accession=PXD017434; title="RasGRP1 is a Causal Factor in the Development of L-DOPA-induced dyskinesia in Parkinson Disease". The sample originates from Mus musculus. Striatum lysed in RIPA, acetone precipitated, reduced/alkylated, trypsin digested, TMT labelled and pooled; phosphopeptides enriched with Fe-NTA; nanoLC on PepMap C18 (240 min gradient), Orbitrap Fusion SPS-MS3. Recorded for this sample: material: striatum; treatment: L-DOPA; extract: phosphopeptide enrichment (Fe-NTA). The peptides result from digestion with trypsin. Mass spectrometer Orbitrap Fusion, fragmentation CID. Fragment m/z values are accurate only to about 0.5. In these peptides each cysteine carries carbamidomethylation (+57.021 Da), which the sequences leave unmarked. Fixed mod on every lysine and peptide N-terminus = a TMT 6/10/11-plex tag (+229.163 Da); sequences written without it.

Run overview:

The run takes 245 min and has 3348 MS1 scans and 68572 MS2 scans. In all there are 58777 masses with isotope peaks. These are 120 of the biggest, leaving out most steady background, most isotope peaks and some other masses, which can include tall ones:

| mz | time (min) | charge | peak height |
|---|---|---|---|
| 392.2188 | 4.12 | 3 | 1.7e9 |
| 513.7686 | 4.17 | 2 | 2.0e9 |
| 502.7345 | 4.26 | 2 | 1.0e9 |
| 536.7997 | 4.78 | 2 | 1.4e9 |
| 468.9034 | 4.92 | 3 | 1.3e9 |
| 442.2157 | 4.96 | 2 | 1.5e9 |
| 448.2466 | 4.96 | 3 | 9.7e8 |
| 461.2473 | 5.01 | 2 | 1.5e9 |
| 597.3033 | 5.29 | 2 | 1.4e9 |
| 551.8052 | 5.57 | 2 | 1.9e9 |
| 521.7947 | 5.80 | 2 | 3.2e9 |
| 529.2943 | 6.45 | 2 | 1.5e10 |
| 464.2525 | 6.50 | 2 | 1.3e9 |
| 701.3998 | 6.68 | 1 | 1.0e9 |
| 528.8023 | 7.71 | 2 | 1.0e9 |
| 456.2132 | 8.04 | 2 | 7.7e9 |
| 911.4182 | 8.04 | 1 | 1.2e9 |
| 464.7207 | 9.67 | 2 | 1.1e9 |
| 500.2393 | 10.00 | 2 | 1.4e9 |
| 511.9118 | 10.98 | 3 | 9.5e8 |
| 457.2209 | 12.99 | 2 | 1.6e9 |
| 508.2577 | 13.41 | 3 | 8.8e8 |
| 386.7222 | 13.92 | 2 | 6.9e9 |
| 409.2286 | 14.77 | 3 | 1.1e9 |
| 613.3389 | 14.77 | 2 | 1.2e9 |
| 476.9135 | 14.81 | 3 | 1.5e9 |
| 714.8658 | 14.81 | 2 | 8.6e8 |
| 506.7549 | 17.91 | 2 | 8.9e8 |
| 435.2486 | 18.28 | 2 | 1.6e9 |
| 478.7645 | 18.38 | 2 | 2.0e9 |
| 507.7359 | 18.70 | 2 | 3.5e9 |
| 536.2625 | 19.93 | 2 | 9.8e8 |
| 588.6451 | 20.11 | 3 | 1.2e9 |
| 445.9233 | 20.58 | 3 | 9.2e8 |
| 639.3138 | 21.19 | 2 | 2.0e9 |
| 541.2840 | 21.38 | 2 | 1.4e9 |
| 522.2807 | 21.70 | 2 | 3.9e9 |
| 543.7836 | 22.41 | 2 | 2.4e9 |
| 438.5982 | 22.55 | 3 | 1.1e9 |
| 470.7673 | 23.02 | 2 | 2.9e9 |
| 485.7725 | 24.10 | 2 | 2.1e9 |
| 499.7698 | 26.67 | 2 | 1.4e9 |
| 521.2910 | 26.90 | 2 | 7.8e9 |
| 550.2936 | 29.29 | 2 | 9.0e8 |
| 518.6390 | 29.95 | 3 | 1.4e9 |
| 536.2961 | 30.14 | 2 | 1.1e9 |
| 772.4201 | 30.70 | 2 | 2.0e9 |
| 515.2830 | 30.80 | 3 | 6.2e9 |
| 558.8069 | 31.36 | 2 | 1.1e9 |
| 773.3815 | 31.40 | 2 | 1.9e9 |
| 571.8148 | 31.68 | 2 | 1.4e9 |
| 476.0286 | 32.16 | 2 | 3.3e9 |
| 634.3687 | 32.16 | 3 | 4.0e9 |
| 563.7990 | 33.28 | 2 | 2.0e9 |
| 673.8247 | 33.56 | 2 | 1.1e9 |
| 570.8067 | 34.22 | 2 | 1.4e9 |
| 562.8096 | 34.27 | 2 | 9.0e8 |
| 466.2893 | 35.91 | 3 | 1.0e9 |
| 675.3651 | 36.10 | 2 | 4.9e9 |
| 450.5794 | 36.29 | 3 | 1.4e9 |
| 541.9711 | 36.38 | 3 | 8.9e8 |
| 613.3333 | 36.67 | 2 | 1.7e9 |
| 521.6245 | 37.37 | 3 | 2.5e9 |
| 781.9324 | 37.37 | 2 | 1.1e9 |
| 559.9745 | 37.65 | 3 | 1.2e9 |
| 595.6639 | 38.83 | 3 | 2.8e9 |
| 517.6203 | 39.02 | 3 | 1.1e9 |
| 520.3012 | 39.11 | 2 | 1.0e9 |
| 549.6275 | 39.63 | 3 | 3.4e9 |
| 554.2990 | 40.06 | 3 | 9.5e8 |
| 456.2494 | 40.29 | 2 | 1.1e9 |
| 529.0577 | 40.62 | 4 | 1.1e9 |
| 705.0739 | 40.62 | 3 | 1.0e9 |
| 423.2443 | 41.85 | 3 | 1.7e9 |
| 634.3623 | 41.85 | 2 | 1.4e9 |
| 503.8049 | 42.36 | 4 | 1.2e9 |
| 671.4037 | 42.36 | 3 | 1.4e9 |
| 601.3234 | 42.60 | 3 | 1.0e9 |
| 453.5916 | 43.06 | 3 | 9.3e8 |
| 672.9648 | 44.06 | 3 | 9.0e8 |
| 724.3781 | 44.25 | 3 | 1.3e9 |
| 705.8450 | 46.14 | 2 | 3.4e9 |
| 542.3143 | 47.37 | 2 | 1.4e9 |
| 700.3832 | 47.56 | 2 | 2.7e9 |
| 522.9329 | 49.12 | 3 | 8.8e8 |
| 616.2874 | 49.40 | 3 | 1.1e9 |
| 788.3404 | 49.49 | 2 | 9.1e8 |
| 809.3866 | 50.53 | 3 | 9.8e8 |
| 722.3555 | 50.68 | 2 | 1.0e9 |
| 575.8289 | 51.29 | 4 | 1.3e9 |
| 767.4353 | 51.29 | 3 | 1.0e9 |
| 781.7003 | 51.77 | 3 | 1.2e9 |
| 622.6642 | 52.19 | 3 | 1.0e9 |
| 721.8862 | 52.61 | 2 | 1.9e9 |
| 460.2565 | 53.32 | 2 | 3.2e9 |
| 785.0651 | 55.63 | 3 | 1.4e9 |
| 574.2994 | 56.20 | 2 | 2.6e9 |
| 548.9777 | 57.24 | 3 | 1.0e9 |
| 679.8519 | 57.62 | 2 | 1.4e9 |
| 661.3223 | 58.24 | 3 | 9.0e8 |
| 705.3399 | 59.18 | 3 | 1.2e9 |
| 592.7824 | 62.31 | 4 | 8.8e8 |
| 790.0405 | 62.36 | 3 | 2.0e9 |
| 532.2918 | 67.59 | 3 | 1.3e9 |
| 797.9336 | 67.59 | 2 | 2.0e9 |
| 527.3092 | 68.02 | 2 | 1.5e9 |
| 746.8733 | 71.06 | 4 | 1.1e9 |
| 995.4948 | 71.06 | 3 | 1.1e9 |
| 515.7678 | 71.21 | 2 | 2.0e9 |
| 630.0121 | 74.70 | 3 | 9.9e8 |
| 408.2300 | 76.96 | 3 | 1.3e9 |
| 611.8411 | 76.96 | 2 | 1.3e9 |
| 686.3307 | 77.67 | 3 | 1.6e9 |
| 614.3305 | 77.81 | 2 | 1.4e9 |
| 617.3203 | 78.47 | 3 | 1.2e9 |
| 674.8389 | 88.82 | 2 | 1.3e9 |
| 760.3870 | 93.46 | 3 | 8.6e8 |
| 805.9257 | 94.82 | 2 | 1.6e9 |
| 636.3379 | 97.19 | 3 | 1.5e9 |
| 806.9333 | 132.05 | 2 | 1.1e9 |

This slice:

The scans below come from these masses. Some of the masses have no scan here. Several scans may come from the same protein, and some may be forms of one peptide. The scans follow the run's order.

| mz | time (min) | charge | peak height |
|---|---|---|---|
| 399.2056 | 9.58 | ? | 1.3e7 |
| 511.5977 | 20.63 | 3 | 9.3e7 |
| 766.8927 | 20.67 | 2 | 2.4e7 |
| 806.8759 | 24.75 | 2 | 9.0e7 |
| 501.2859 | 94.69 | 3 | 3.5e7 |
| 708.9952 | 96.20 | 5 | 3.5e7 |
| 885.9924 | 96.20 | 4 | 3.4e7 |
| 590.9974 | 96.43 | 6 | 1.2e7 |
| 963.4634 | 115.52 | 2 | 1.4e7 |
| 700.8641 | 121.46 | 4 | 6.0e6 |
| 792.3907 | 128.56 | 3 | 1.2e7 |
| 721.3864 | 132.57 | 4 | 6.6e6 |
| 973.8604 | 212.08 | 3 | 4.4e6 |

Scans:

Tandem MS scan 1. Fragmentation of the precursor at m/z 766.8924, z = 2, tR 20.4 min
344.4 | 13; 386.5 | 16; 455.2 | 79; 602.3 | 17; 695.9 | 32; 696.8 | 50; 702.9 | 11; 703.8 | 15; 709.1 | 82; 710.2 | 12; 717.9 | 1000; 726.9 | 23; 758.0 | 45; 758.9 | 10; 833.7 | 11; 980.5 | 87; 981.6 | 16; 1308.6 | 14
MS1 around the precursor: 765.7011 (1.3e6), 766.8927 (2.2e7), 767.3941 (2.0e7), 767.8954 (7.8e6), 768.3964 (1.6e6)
Interpretation: RS(+79.97)PPPSPTTQR
ID confidence: 0.85
Identified fragments:
455.2: b2-H3PO4+
717.9: p-H3PO4++
758.0: p-H2O++
980.5: y9+
981.6: y9+ M+1

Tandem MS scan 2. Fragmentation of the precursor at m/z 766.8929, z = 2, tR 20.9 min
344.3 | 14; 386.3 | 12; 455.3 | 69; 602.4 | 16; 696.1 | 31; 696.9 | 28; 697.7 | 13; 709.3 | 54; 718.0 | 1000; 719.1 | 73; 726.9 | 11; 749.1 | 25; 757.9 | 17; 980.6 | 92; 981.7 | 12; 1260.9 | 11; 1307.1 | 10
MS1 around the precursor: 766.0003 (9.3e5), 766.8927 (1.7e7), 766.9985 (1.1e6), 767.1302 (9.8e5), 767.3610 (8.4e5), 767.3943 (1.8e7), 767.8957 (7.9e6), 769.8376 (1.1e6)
Interpretation: RS(+79.97)PPPSPTTQR
ID confidence: 0.85
Identified fragments:
455.3: b2-H3PO4+
718.0: p-H3PO4++
980.6: y9+
981.7: y9+ M+1
1260.9: b10-H3PO4+

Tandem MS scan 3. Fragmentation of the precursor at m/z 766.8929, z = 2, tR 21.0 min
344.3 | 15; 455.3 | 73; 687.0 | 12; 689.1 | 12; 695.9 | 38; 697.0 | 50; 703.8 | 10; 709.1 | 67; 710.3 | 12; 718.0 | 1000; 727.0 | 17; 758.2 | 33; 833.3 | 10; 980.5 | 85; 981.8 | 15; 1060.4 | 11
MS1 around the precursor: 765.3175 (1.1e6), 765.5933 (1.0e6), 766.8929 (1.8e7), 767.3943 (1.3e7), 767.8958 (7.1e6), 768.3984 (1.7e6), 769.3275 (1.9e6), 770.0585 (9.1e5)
Interpretation: RS(+79.97)PPPSPTTQR
ID confidence: 0.80
Could also be: RSPPPS(+79.97)PTTQR - 0.05
Too few site-determining ions to place the modification firmly.
Identified fragments, assuming the first:
455.3: b2-H3PO4+
718.0: p-H3PO4++
758.2: p-H2O++
980.5: y9+

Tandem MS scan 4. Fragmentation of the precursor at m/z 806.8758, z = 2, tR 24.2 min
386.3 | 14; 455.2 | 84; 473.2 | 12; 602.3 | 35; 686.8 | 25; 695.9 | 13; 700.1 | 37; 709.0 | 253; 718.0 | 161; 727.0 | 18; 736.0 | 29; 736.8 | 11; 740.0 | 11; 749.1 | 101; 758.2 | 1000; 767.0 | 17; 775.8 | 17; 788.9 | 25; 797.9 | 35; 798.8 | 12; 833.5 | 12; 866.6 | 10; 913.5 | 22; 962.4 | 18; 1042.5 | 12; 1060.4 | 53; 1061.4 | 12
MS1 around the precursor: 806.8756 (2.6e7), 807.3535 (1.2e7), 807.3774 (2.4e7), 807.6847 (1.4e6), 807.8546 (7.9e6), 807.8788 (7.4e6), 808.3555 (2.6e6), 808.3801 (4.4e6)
Interpretation: RS(+79.97)PPPS(+79.97)PTTQR
ID confidence: 0.80
Could also be: RS(+79.97)PPPSPT(+79.97)TQR - 0.05
Too few site-determining ions to place the modification firmly.
Identified fragments, assuming the first:
455.2: b2-H3PO4+
602.3: y5+
758.2: p-H3PO4++
797.9: p-H2O++
913.5: b6-H3PO4+
962.4: y9-H3PO4+
1060.4: y9+
1061.4: y9+ M+1

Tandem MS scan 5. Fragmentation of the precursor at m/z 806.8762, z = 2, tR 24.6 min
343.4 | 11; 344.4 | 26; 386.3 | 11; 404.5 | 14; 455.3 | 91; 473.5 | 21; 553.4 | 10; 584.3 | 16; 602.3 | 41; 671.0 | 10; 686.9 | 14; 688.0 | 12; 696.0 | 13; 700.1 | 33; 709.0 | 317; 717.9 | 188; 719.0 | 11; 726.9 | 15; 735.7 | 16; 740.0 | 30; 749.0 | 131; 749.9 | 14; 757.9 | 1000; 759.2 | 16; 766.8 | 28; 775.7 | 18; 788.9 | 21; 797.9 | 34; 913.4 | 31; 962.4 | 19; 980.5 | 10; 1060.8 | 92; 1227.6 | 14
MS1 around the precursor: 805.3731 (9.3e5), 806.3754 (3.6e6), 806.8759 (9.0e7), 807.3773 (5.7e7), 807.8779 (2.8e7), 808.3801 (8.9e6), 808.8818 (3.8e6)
Interpretation: RS(+79.97)PPPS(+79.97)PTTQR
ID confidence: 0.98
Identified fragments:
455.3: b2-H3PO4+
473.5: y8-H2O++
602.3: y5+
757.9: p-H3PO4++
797.9: p-H2O++
913.4: b6-H3PO4+
1060.8: y9+

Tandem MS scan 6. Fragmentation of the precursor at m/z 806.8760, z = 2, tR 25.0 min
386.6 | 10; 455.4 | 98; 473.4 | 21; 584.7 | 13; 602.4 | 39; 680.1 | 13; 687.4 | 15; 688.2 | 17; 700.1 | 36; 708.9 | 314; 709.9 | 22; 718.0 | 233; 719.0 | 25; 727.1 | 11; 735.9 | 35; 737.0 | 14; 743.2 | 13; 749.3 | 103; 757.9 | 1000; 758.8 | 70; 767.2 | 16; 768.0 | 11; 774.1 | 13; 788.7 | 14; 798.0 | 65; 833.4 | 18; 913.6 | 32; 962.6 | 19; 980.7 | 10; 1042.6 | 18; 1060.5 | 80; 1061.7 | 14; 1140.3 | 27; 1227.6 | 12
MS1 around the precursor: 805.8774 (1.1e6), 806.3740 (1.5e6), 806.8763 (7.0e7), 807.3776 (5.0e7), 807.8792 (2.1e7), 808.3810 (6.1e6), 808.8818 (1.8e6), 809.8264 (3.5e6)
Interpretation: RS(+79.97)PPPS(+79.97)PTTQR
ID confidence: 0.70
Could also be: RS(+79.97)PPPSPT(+79.97)TQR - 0.05; RS(+79.97)PPPSPTT(+79.97)QR - 0.05
Too few site-determining ions to place the modification firmly.
Identified fragments, assuming the first:
455.4: b2-H3PO4+
473.4: y8-H2O++
602.4: y5+
757.9: p-H3PO4++
798.0: p-H2O++
913.6: b6-H3PO4+
962.6: y9-H3PO4+
1060.5: y9+
1061.7: y9+ M+1

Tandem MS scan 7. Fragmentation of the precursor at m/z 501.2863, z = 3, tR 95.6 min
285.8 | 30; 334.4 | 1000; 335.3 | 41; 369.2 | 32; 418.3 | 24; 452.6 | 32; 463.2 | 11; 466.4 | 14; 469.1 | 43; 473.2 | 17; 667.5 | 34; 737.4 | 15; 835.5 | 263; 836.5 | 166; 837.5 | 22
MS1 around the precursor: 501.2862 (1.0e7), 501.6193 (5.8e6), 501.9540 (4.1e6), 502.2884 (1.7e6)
Interpretation: S(+79.97)LPDLPPPK
ID confidence: 0.90
Identified fragments:
285.8: y3++
334.4: y4++
667.5: y4+
737.4: b5-H3PO4+
835.5: b5+
836.5: b5+ M+1

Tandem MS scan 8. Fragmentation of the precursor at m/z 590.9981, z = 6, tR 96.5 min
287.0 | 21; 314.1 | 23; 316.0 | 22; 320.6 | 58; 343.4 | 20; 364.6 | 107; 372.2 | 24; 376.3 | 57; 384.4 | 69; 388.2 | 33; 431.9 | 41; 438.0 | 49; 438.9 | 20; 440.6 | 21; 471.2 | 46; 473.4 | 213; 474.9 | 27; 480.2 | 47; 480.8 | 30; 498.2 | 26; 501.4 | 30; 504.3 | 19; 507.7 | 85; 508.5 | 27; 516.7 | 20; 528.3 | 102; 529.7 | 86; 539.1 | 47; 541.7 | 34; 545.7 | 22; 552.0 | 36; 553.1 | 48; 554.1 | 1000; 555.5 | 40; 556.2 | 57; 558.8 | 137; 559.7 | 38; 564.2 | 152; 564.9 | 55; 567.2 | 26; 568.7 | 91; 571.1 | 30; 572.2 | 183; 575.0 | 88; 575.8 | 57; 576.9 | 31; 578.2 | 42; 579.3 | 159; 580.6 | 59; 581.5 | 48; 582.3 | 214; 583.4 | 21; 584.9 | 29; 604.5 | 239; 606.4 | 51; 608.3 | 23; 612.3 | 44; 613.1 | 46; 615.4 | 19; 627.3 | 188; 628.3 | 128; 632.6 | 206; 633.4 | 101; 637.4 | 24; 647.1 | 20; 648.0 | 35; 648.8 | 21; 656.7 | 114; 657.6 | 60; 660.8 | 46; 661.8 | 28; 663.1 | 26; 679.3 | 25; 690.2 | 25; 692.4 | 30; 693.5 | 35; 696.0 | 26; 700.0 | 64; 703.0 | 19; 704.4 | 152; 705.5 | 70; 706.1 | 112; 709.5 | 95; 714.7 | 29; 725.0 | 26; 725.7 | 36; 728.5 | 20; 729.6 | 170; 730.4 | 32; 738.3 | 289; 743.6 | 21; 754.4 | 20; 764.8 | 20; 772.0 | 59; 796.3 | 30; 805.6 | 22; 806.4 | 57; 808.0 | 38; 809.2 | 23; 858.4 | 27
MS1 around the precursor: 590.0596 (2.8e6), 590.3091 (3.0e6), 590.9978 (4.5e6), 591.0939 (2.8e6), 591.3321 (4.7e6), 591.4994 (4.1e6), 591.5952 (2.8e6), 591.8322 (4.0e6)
Interpretation: AAVGVTGNDITTPPNKEPPPS(+79.97)PEKK
ID confidence: 0.90
Could also be: AAVGVTGNDITT(+79.97)PPNKEPPPSPEKK - 0.05
Too few site-determining ions to place the modification firmly.
Identified fragments, assuming the first:
372.2: b2+
376.3: y1+
528.3: b4+
575.0: p-H3PO4^6
627.3: b5+
709.5: y8++
728.5: b6+
738.3: y13+++

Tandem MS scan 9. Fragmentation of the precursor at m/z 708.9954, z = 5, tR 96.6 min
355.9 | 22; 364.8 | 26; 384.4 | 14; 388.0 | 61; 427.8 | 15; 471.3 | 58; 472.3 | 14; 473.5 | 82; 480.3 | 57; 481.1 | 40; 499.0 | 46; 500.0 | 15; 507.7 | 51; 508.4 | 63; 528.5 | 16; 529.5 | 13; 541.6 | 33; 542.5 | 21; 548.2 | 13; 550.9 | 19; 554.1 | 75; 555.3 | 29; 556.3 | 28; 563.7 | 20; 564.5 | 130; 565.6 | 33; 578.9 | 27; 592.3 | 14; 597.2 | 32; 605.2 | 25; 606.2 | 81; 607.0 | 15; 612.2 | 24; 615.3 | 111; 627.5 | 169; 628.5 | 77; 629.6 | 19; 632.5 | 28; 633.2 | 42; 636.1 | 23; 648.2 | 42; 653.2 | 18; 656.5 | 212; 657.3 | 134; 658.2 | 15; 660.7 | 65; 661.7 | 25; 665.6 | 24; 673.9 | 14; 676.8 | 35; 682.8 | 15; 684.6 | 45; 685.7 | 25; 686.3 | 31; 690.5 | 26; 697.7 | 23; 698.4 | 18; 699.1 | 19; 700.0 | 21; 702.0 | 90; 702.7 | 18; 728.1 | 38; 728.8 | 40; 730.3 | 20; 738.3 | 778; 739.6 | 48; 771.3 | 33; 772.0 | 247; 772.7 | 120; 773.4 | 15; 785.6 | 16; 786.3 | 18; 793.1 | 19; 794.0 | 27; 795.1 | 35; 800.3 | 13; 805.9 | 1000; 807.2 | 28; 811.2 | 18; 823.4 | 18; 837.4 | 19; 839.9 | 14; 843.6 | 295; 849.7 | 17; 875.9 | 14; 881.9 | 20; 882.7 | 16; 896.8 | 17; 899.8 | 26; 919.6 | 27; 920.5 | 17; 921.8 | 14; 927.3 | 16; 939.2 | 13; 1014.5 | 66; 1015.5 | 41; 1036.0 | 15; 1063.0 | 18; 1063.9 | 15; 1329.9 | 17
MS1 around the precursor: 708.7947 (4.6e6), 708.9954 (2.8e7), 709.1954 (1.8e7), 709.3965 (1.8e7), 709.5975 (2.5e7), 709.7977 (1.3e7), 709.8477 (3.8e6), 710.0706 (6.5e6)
Interpretation: AAVGVTGNDITTPPNKEPPPS(+79.97)PEKK
ID confidence: 0.95
Identified fragments:
471.3: b3+
472.3: b3+ M+1
615.3: b11++
627.5: b5+
628.5: b5+ M+1
656.5: b12-H2O++
738.3: y13+++
772.0: y14+++
805.9: y15+++
1014.5: b9+
1015.5: b9+ M+1

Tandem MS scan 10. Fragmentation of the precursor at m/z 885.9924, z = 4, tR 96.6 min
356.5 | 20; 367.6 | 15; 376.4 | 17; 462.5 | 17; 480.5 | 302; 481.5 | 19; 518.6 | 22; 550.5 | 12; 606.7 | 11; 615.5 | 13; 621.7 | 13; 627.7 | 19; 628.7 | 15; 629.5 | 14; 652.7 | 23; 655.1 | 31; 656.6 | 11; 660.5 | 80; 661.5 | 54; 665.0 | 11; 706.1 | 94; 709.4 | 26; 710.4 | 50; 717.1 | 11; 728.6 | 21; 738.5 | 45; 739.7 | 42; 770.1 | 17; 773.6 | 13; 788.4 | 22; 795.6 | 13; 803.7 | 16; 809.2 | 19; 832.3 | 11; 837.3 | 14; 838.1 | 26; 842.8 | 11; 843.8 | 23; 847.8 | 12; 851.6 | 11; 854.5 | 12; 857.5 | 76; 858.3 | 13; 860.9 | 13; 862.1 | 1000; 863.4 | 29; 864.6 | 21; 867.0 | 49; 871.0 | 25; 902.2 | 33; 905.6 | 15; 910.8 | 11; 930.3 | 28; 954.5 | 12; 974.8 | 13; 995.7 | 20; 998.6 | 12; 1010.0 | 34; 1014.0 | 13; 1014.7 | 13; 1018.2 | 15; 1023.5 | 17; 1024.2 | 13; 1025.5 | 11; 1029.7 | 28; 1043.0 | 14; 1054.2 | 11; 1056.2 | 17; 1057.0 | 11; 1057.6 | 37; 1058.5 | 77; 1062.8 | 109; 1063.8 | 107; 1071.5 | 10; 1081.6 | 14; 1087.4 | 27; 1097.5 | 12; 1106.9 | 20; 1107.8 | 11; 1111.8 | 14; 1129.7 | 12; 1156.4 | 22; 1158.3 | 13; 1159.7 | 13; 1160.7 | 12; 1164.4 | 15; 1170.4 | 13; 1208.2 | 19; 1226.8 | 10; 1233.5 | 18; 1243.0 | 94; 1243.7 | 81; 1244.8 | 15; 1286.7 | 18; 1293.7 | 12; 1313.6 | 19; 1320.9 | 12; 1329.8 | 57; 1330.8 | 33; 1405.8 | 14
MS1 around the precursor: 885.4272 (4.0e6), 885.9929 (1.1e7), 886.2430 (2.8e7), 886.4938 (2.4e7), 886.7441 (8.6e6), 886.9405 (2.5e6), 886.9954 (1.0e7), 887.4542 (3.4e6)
Interpretation: AAVGVTGNDITTPPNKEPPPS(+79.97)PEKK
ID confidence: 0.99
Identified fragments:
480.5: y4++
660.5: y8-H3PO4++
706.1: y12+++
709.4: y8++
710.4: b6-H2O+
728.6: b6+
1062.8: b17++
1106.9: y13++
1243.0: b21-H3PO4++

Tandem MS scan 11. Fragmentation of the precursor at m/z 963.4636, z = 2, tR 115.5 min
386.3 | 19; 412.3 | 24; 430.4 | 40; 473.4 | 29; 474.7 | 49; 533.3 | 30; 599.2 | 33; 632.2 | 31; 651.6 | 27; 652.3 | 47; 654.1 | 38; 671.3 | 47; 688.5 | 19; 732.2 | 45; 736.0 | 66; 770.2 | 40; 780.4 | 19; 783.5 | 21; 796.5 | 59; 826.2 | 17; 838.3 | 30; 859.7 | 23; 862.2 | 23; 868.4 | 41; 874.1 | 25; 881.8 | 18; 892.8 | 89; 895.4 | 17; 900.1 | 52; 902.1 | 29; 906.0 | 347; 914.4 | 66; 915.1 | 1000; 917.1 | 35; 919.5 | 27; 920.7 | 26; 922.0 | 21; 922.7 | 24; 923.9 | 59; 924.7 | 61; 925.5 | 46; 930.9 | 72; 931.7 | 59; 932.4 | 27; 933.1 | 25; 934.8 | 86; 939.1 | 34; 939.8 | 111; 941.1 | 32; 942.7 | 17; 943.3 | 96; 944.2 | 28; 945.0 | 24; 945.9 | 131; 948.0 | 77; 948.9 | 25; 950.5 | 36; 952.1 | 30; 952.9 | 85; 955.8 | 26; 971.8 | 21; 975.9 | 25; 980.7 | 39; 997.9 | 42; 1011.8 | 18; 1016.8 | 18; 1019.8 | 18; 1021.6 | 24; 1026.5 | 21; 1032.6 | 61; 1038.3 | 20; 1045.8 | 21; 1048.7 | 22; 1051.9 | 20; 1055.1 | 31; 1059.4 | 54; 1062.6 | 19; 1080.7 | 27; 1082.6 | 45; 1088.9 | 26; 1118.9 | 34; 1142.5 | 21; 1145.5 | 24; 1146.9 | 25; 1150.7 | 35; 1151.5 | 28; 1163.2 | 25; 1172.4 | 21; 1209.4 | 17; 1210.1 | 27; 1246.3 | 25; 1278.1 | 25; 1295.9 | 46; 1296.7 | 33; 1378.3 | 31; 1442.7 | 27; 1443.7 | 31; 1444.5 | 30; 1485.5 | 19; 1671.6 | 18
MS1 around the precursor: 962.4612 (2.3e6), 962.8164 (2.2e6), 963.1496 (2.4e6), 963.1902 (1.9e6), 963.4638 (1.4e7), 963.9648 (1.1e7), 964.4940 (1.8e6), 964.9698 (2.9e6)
Interpretation: S(+79.97)SFSTNVVYTTPGTR
ID confidence: 0.45
Could also be: SS(+79.97)FSTNVVYTTPGTR - 0.40
Too few site-determining ions to place the modification firmly.
Identified fragments, assuming the first:
386.3: b2-H3PO4+
412.3: y4-H2O+
430.4: y4+
533.3: b3-H3PO4+
632.2: y6+
1032.6: b7+
1442.7: y13+

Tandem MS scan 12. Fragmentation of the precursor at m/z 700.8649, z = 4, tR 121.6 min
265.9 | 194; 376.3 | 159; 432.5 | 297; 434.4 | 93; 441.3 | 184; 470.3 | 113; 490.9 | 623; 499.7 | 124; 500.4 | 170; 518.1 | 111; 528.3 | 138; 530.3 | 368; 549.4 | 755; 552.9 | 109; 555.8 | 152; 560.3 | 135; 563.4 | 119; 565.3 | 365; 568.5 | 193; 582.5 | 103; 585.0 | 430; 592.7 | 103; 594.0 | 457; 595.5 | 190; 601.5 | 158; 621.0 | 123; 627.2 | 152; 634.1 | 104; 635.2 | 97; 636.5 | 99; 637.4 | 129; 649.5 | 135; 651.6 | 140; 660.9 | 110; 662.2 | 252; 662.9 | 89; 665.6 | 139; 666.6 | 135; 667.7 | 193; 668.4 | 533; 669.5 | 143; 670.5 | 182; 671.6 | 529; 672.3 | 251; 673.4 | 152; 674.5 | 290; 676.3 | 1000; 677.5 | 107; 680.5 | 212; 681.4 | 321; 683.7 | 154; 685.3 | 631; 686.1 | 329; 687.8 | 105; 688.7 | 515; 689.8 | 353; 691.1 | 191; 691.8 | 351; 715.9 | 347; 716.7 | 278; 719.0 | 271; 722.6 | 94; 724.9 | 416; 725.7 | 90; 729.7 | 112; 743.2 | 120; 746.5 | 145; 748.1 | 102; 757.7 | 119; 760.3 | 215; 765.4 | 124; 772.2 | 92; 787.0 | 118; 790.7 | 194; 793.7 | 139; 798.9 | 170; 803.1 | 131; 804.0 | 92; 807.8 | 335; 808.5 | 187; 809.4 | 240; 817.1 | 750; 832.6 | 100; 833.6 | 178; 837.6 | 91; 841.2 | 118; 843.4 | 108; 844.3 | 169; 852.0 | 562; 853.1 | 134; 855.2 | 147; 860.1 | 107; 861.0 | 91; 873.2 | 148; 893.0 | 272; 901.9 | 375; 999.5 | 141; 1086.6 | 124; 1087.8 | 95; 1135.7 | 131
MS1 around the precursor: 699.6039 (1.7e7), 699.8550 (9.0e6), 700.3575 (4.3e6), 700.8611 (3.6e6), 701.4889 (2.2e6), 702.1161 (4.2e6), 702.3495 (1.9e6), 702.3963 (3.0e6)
Interpretation: DVLGPSTVVANSDEPQHLT(+79.97)PGK as its M+1 isotope
ID confidence: 0.95
Identified fragments:
376.3: y1+
530.3: y3+
594.0: y8++
668.4: y16+++
676.3: p-H3PO4++++
685.3: b12++
715.9: y10++ or y19-H3PO4+++
743.2: b13++
807.8: b14++
852.0: y13++
1086.6: b19-H3PO4++

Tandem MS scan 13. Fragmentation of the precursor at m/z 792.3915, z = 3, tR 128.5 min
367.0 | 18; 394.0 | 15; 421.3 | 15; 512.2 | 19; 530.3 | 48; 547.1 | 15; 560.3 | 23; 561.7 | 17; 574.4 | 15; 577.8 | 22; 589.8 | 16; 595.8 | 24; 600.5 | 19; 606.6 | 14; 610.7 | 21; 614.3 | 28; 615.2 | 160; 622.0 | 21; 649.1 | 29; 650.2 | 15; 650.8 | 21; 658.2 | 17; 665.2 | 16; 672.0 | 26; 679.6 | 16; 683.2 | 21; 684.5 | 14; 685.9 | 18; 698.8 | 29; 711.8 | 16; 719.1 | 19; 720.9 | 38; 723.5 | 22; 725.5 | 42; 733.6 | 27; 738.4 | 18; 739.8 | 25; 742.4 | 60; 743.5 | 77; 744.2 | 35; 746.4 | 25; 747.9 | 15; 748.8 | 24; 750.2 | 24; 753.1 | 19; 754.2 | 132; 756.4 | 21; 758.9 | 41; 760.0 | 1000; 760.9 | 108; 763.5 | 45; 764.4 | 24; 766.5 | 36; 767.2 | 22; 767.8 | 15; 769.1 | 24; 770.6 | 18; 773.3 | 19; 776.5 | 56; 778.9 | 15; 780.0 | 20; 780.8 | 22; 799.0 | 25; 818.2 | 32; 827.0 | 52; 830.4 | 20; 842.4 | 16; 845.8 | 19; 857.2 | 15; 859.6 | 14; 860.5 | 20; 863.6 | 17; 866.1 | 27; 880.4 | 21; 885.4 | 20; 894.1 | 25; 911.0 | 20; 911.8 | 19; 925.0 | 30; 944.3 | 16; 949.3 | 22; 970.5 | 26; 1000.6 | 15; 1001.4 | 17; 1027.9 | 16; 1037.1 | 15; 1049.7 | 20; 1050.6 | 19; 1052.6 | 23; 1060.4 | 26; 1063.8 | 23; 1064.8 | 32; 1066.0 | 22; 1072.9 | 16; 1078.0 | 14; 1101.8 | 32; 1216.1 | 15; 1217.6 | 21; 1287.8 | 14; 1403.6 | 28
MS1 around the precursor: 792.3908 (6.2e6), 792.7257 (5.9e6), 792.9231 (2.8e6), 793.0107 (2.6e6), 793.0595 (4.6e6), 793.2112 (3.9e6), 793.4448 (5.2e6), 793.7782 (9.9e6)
Interpretation: DLPQPSLS(+79.97)PASLHSQGFER
ID confidence: 0.25
Could also be: DLPQPS(+79.97)LSPASLHSQGFER - 0.05
Too few site-determining ions to place the modification firmly.
Identified fragments, assuming the first:
615.2: y11++
723.5: y6+
760.0: p-H3PO4+++
827.0: b13++
860.5: y7+
885.4: b15-H3PO4++
1049.7: b8-H3PO4+
1060.4: y9+
1217.6: b10-H3PO4+

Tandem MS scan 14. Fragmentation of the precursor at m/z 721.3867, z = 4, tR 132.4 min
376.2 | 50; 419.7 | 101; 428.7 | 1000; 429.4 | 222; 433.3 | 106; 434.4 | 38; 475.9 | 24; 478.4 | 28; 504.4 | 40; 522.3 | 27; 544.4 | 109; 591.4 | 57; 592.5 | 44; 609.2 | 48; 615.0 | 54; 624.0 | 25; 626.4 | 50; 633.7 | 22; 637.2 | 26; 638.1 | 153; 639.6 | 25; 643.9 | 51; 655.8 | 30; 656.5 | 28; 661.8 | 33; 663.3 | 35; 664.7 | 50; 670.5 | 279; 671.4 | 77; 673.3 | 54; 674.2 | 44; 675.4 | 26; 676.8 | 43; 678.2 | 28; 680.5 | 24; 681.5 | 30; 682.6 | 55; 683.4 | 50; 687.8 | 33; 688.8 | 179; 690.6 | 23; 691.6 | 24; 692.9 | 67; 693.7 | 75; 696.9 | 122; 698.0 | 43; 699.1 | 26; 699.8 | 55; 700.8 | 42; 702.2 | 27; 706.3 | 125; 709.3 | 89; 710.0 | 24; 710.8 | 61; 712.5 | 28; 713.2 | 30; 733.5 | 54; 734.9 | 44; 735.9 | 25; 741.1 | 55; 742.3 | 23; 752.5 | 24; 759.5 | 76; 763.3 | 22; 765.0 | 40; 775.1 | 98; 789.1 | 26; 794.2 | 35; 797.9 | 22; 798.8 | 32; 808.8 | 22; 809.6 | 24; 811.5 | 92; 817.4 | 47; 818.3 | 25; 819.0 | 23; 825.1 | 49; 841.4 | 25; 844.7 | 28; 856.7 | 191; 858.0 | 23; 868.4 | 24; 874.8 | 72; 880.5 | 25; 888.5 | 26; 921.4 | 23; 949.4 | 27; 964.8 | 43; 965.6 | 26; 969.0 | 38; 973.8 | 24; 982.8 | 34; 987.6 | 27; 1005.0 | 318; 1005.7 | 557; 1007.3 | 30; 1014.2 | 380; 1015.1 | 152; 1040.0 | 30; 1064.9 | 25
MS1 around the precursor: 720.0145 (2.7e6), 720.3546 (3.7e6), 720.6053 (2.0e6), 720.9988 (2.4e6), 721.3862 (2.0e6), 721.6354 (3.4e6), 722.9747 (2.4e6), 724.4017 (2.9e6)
Interpretation: LSSQLSEEKWNS(+79.97)VPPASAGK
ID confidence: 0.50
Could also be: LSS(+79.97)QLSEEKWNSVPPASAGK - 0.15; LSSQLS(+79.97)EEKWNSVPPASAGK - 0.15; LS(+79.97)SQLSEEKWNSVPPASAGK - 0.15
Too few site-determining ions to place the modification firmly.
Identified fragments, assuming the first:
376.2: y1+
428.7: y7++
433.3: y2+
434.4: y2+ M+1
504.4: y3+
591.4: y4+
696.9: p-H3PO4++++
709.3: y15+++
759.5: y6+
856.7: y7+
1005.0: b13-H2O++
1014.2: b13++

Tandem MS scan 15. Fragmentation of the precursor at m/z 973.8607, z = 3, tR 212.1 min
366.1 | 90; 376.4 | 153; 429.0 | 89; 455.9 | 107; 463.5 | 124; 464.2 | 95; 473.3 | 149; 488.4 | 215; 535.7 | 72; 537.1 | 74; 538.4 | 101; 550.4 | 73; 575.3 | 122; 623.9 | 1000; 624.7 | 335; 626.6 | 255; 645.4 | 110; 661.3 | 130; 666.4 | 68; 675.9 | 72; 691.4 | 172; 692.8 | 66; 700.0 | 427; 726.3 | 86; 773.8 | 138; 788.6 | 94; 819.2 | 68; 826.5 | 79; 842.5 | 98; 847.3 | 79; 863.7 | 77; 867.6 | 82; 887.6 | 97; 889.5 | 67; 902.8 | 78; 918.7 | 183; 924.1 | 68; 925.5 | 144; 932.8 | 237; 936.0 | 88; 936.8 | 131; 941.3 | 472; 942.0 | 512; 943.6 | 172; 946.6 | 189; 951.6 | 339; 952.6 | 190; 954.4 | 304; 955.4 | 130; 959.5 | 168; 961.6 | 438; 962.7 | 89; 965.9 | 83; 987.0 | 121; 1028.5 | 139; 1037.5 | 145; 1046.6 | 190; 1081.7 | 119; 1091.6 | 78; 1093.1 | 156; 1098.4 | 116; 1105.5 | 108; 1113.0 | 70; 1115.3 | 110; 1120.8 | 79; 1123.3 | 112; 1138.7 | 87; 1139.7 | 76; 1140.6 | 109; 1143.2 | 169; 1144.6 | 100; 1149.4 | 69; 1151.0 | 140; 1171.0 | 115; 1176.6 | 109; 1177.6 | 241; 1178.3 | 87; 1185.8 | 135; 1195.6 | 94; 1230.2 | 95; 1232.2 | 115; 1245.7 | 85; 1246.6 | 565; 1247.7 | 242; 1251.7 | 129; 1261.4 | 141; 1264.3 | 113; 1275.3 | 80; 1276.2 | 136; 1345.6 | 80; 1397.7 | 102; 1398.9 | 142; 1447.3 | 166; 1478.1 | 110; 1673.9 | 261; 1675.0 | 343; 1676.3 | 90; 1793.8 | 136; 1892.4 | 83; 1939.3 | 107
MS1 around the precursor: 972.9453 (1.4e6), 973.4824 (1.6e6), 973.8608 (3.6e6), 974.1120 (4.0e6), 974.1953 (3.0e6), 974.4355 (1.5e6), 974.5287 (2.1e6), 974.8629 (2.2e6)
Interpretation: LLPIDGANDLFFQPPPLT(+79.97)PTSK
ID confidence: 0.98
Identified fragments:
376.4: y1+
463.5: y2+
575.3: y8++ or y9-H3PO4++
623.9: y9++
661.3: y4+
666.4: b4+
700.0: b11++
773.8: b12++
842.5: y5+
925.5: b15-H2O++
941.3: p-H3PO4+++
954.4: y7-H3PO4+
1138.7: b9+
1139.7: b9+ M+1
1149.4: y8+
1246.6: y9+
1247.7: y9+ M+1
1251.7: b10+
1398.9: b11+
1673.9: b13+

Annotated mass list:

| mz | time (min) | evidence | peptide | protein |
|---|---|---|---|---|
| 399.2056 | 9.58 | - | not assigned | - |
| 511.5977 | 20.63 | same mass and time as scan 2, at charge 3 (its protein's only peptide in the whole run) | RS(+79.97)PPPSPTTQR | Dnm3 (rests on one peptide) |
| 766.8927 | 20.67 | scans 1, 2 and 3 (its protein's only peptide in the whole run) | RS(+79.97)PPPSPTTQR | Dnm3 (rests on one peptide) |
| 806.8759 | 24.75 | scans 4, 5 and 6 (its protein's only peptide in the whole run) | RS(+79.97)PPPS(+79.97)PTTQR | Dnm3 (rests on one peptide) |
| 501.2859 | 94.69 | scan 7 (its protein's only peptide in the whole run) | S(+79.97)LPDLPPPK | Afap1l2 (rests on one peptide) |
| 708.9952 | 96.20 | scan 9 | AAVGVTGNDITTPPNKEPPPS(+79.97)PEKK | Map4 |
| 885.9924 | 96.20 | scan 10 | AAVGVTGNDITTPPNKEPPPS(+79.97)PEKK | Map4 |
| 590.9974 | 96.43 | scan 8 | AAVGVTGNDITTPPNKEPPPS(+79.97)PEKK (site uncertain) | Map4 |
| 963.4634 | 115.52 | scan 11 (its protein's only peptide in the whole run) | S(+79.97)SFSTNVVYTTPGTR (site uncertain) | Adcy1 (rests on one peptide) |
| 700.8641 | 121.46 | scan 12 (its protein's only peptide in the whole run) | DVLGPSTVVANSDEPQHLT(+79.97)PGK as its M+1 isotope | Osbpl8 (rests on one peptide) |
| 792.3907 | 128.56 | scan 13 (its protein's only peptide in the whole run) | DLPQPSLS(+79.97)PASLHSQGFER (only a guess) | Osbpl8, if the peptide is right (rests on one peptide) |
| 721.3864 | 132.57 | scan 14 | LSSQLSEEKWNS(+79.97)VPPASAGK (site uncertain) | Mtdh |
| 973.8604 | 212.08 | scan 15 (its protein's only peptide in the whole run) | LLPIDGANDLFFQPPPLT(+79.97)PTSK | Oga (rests on one peptide) |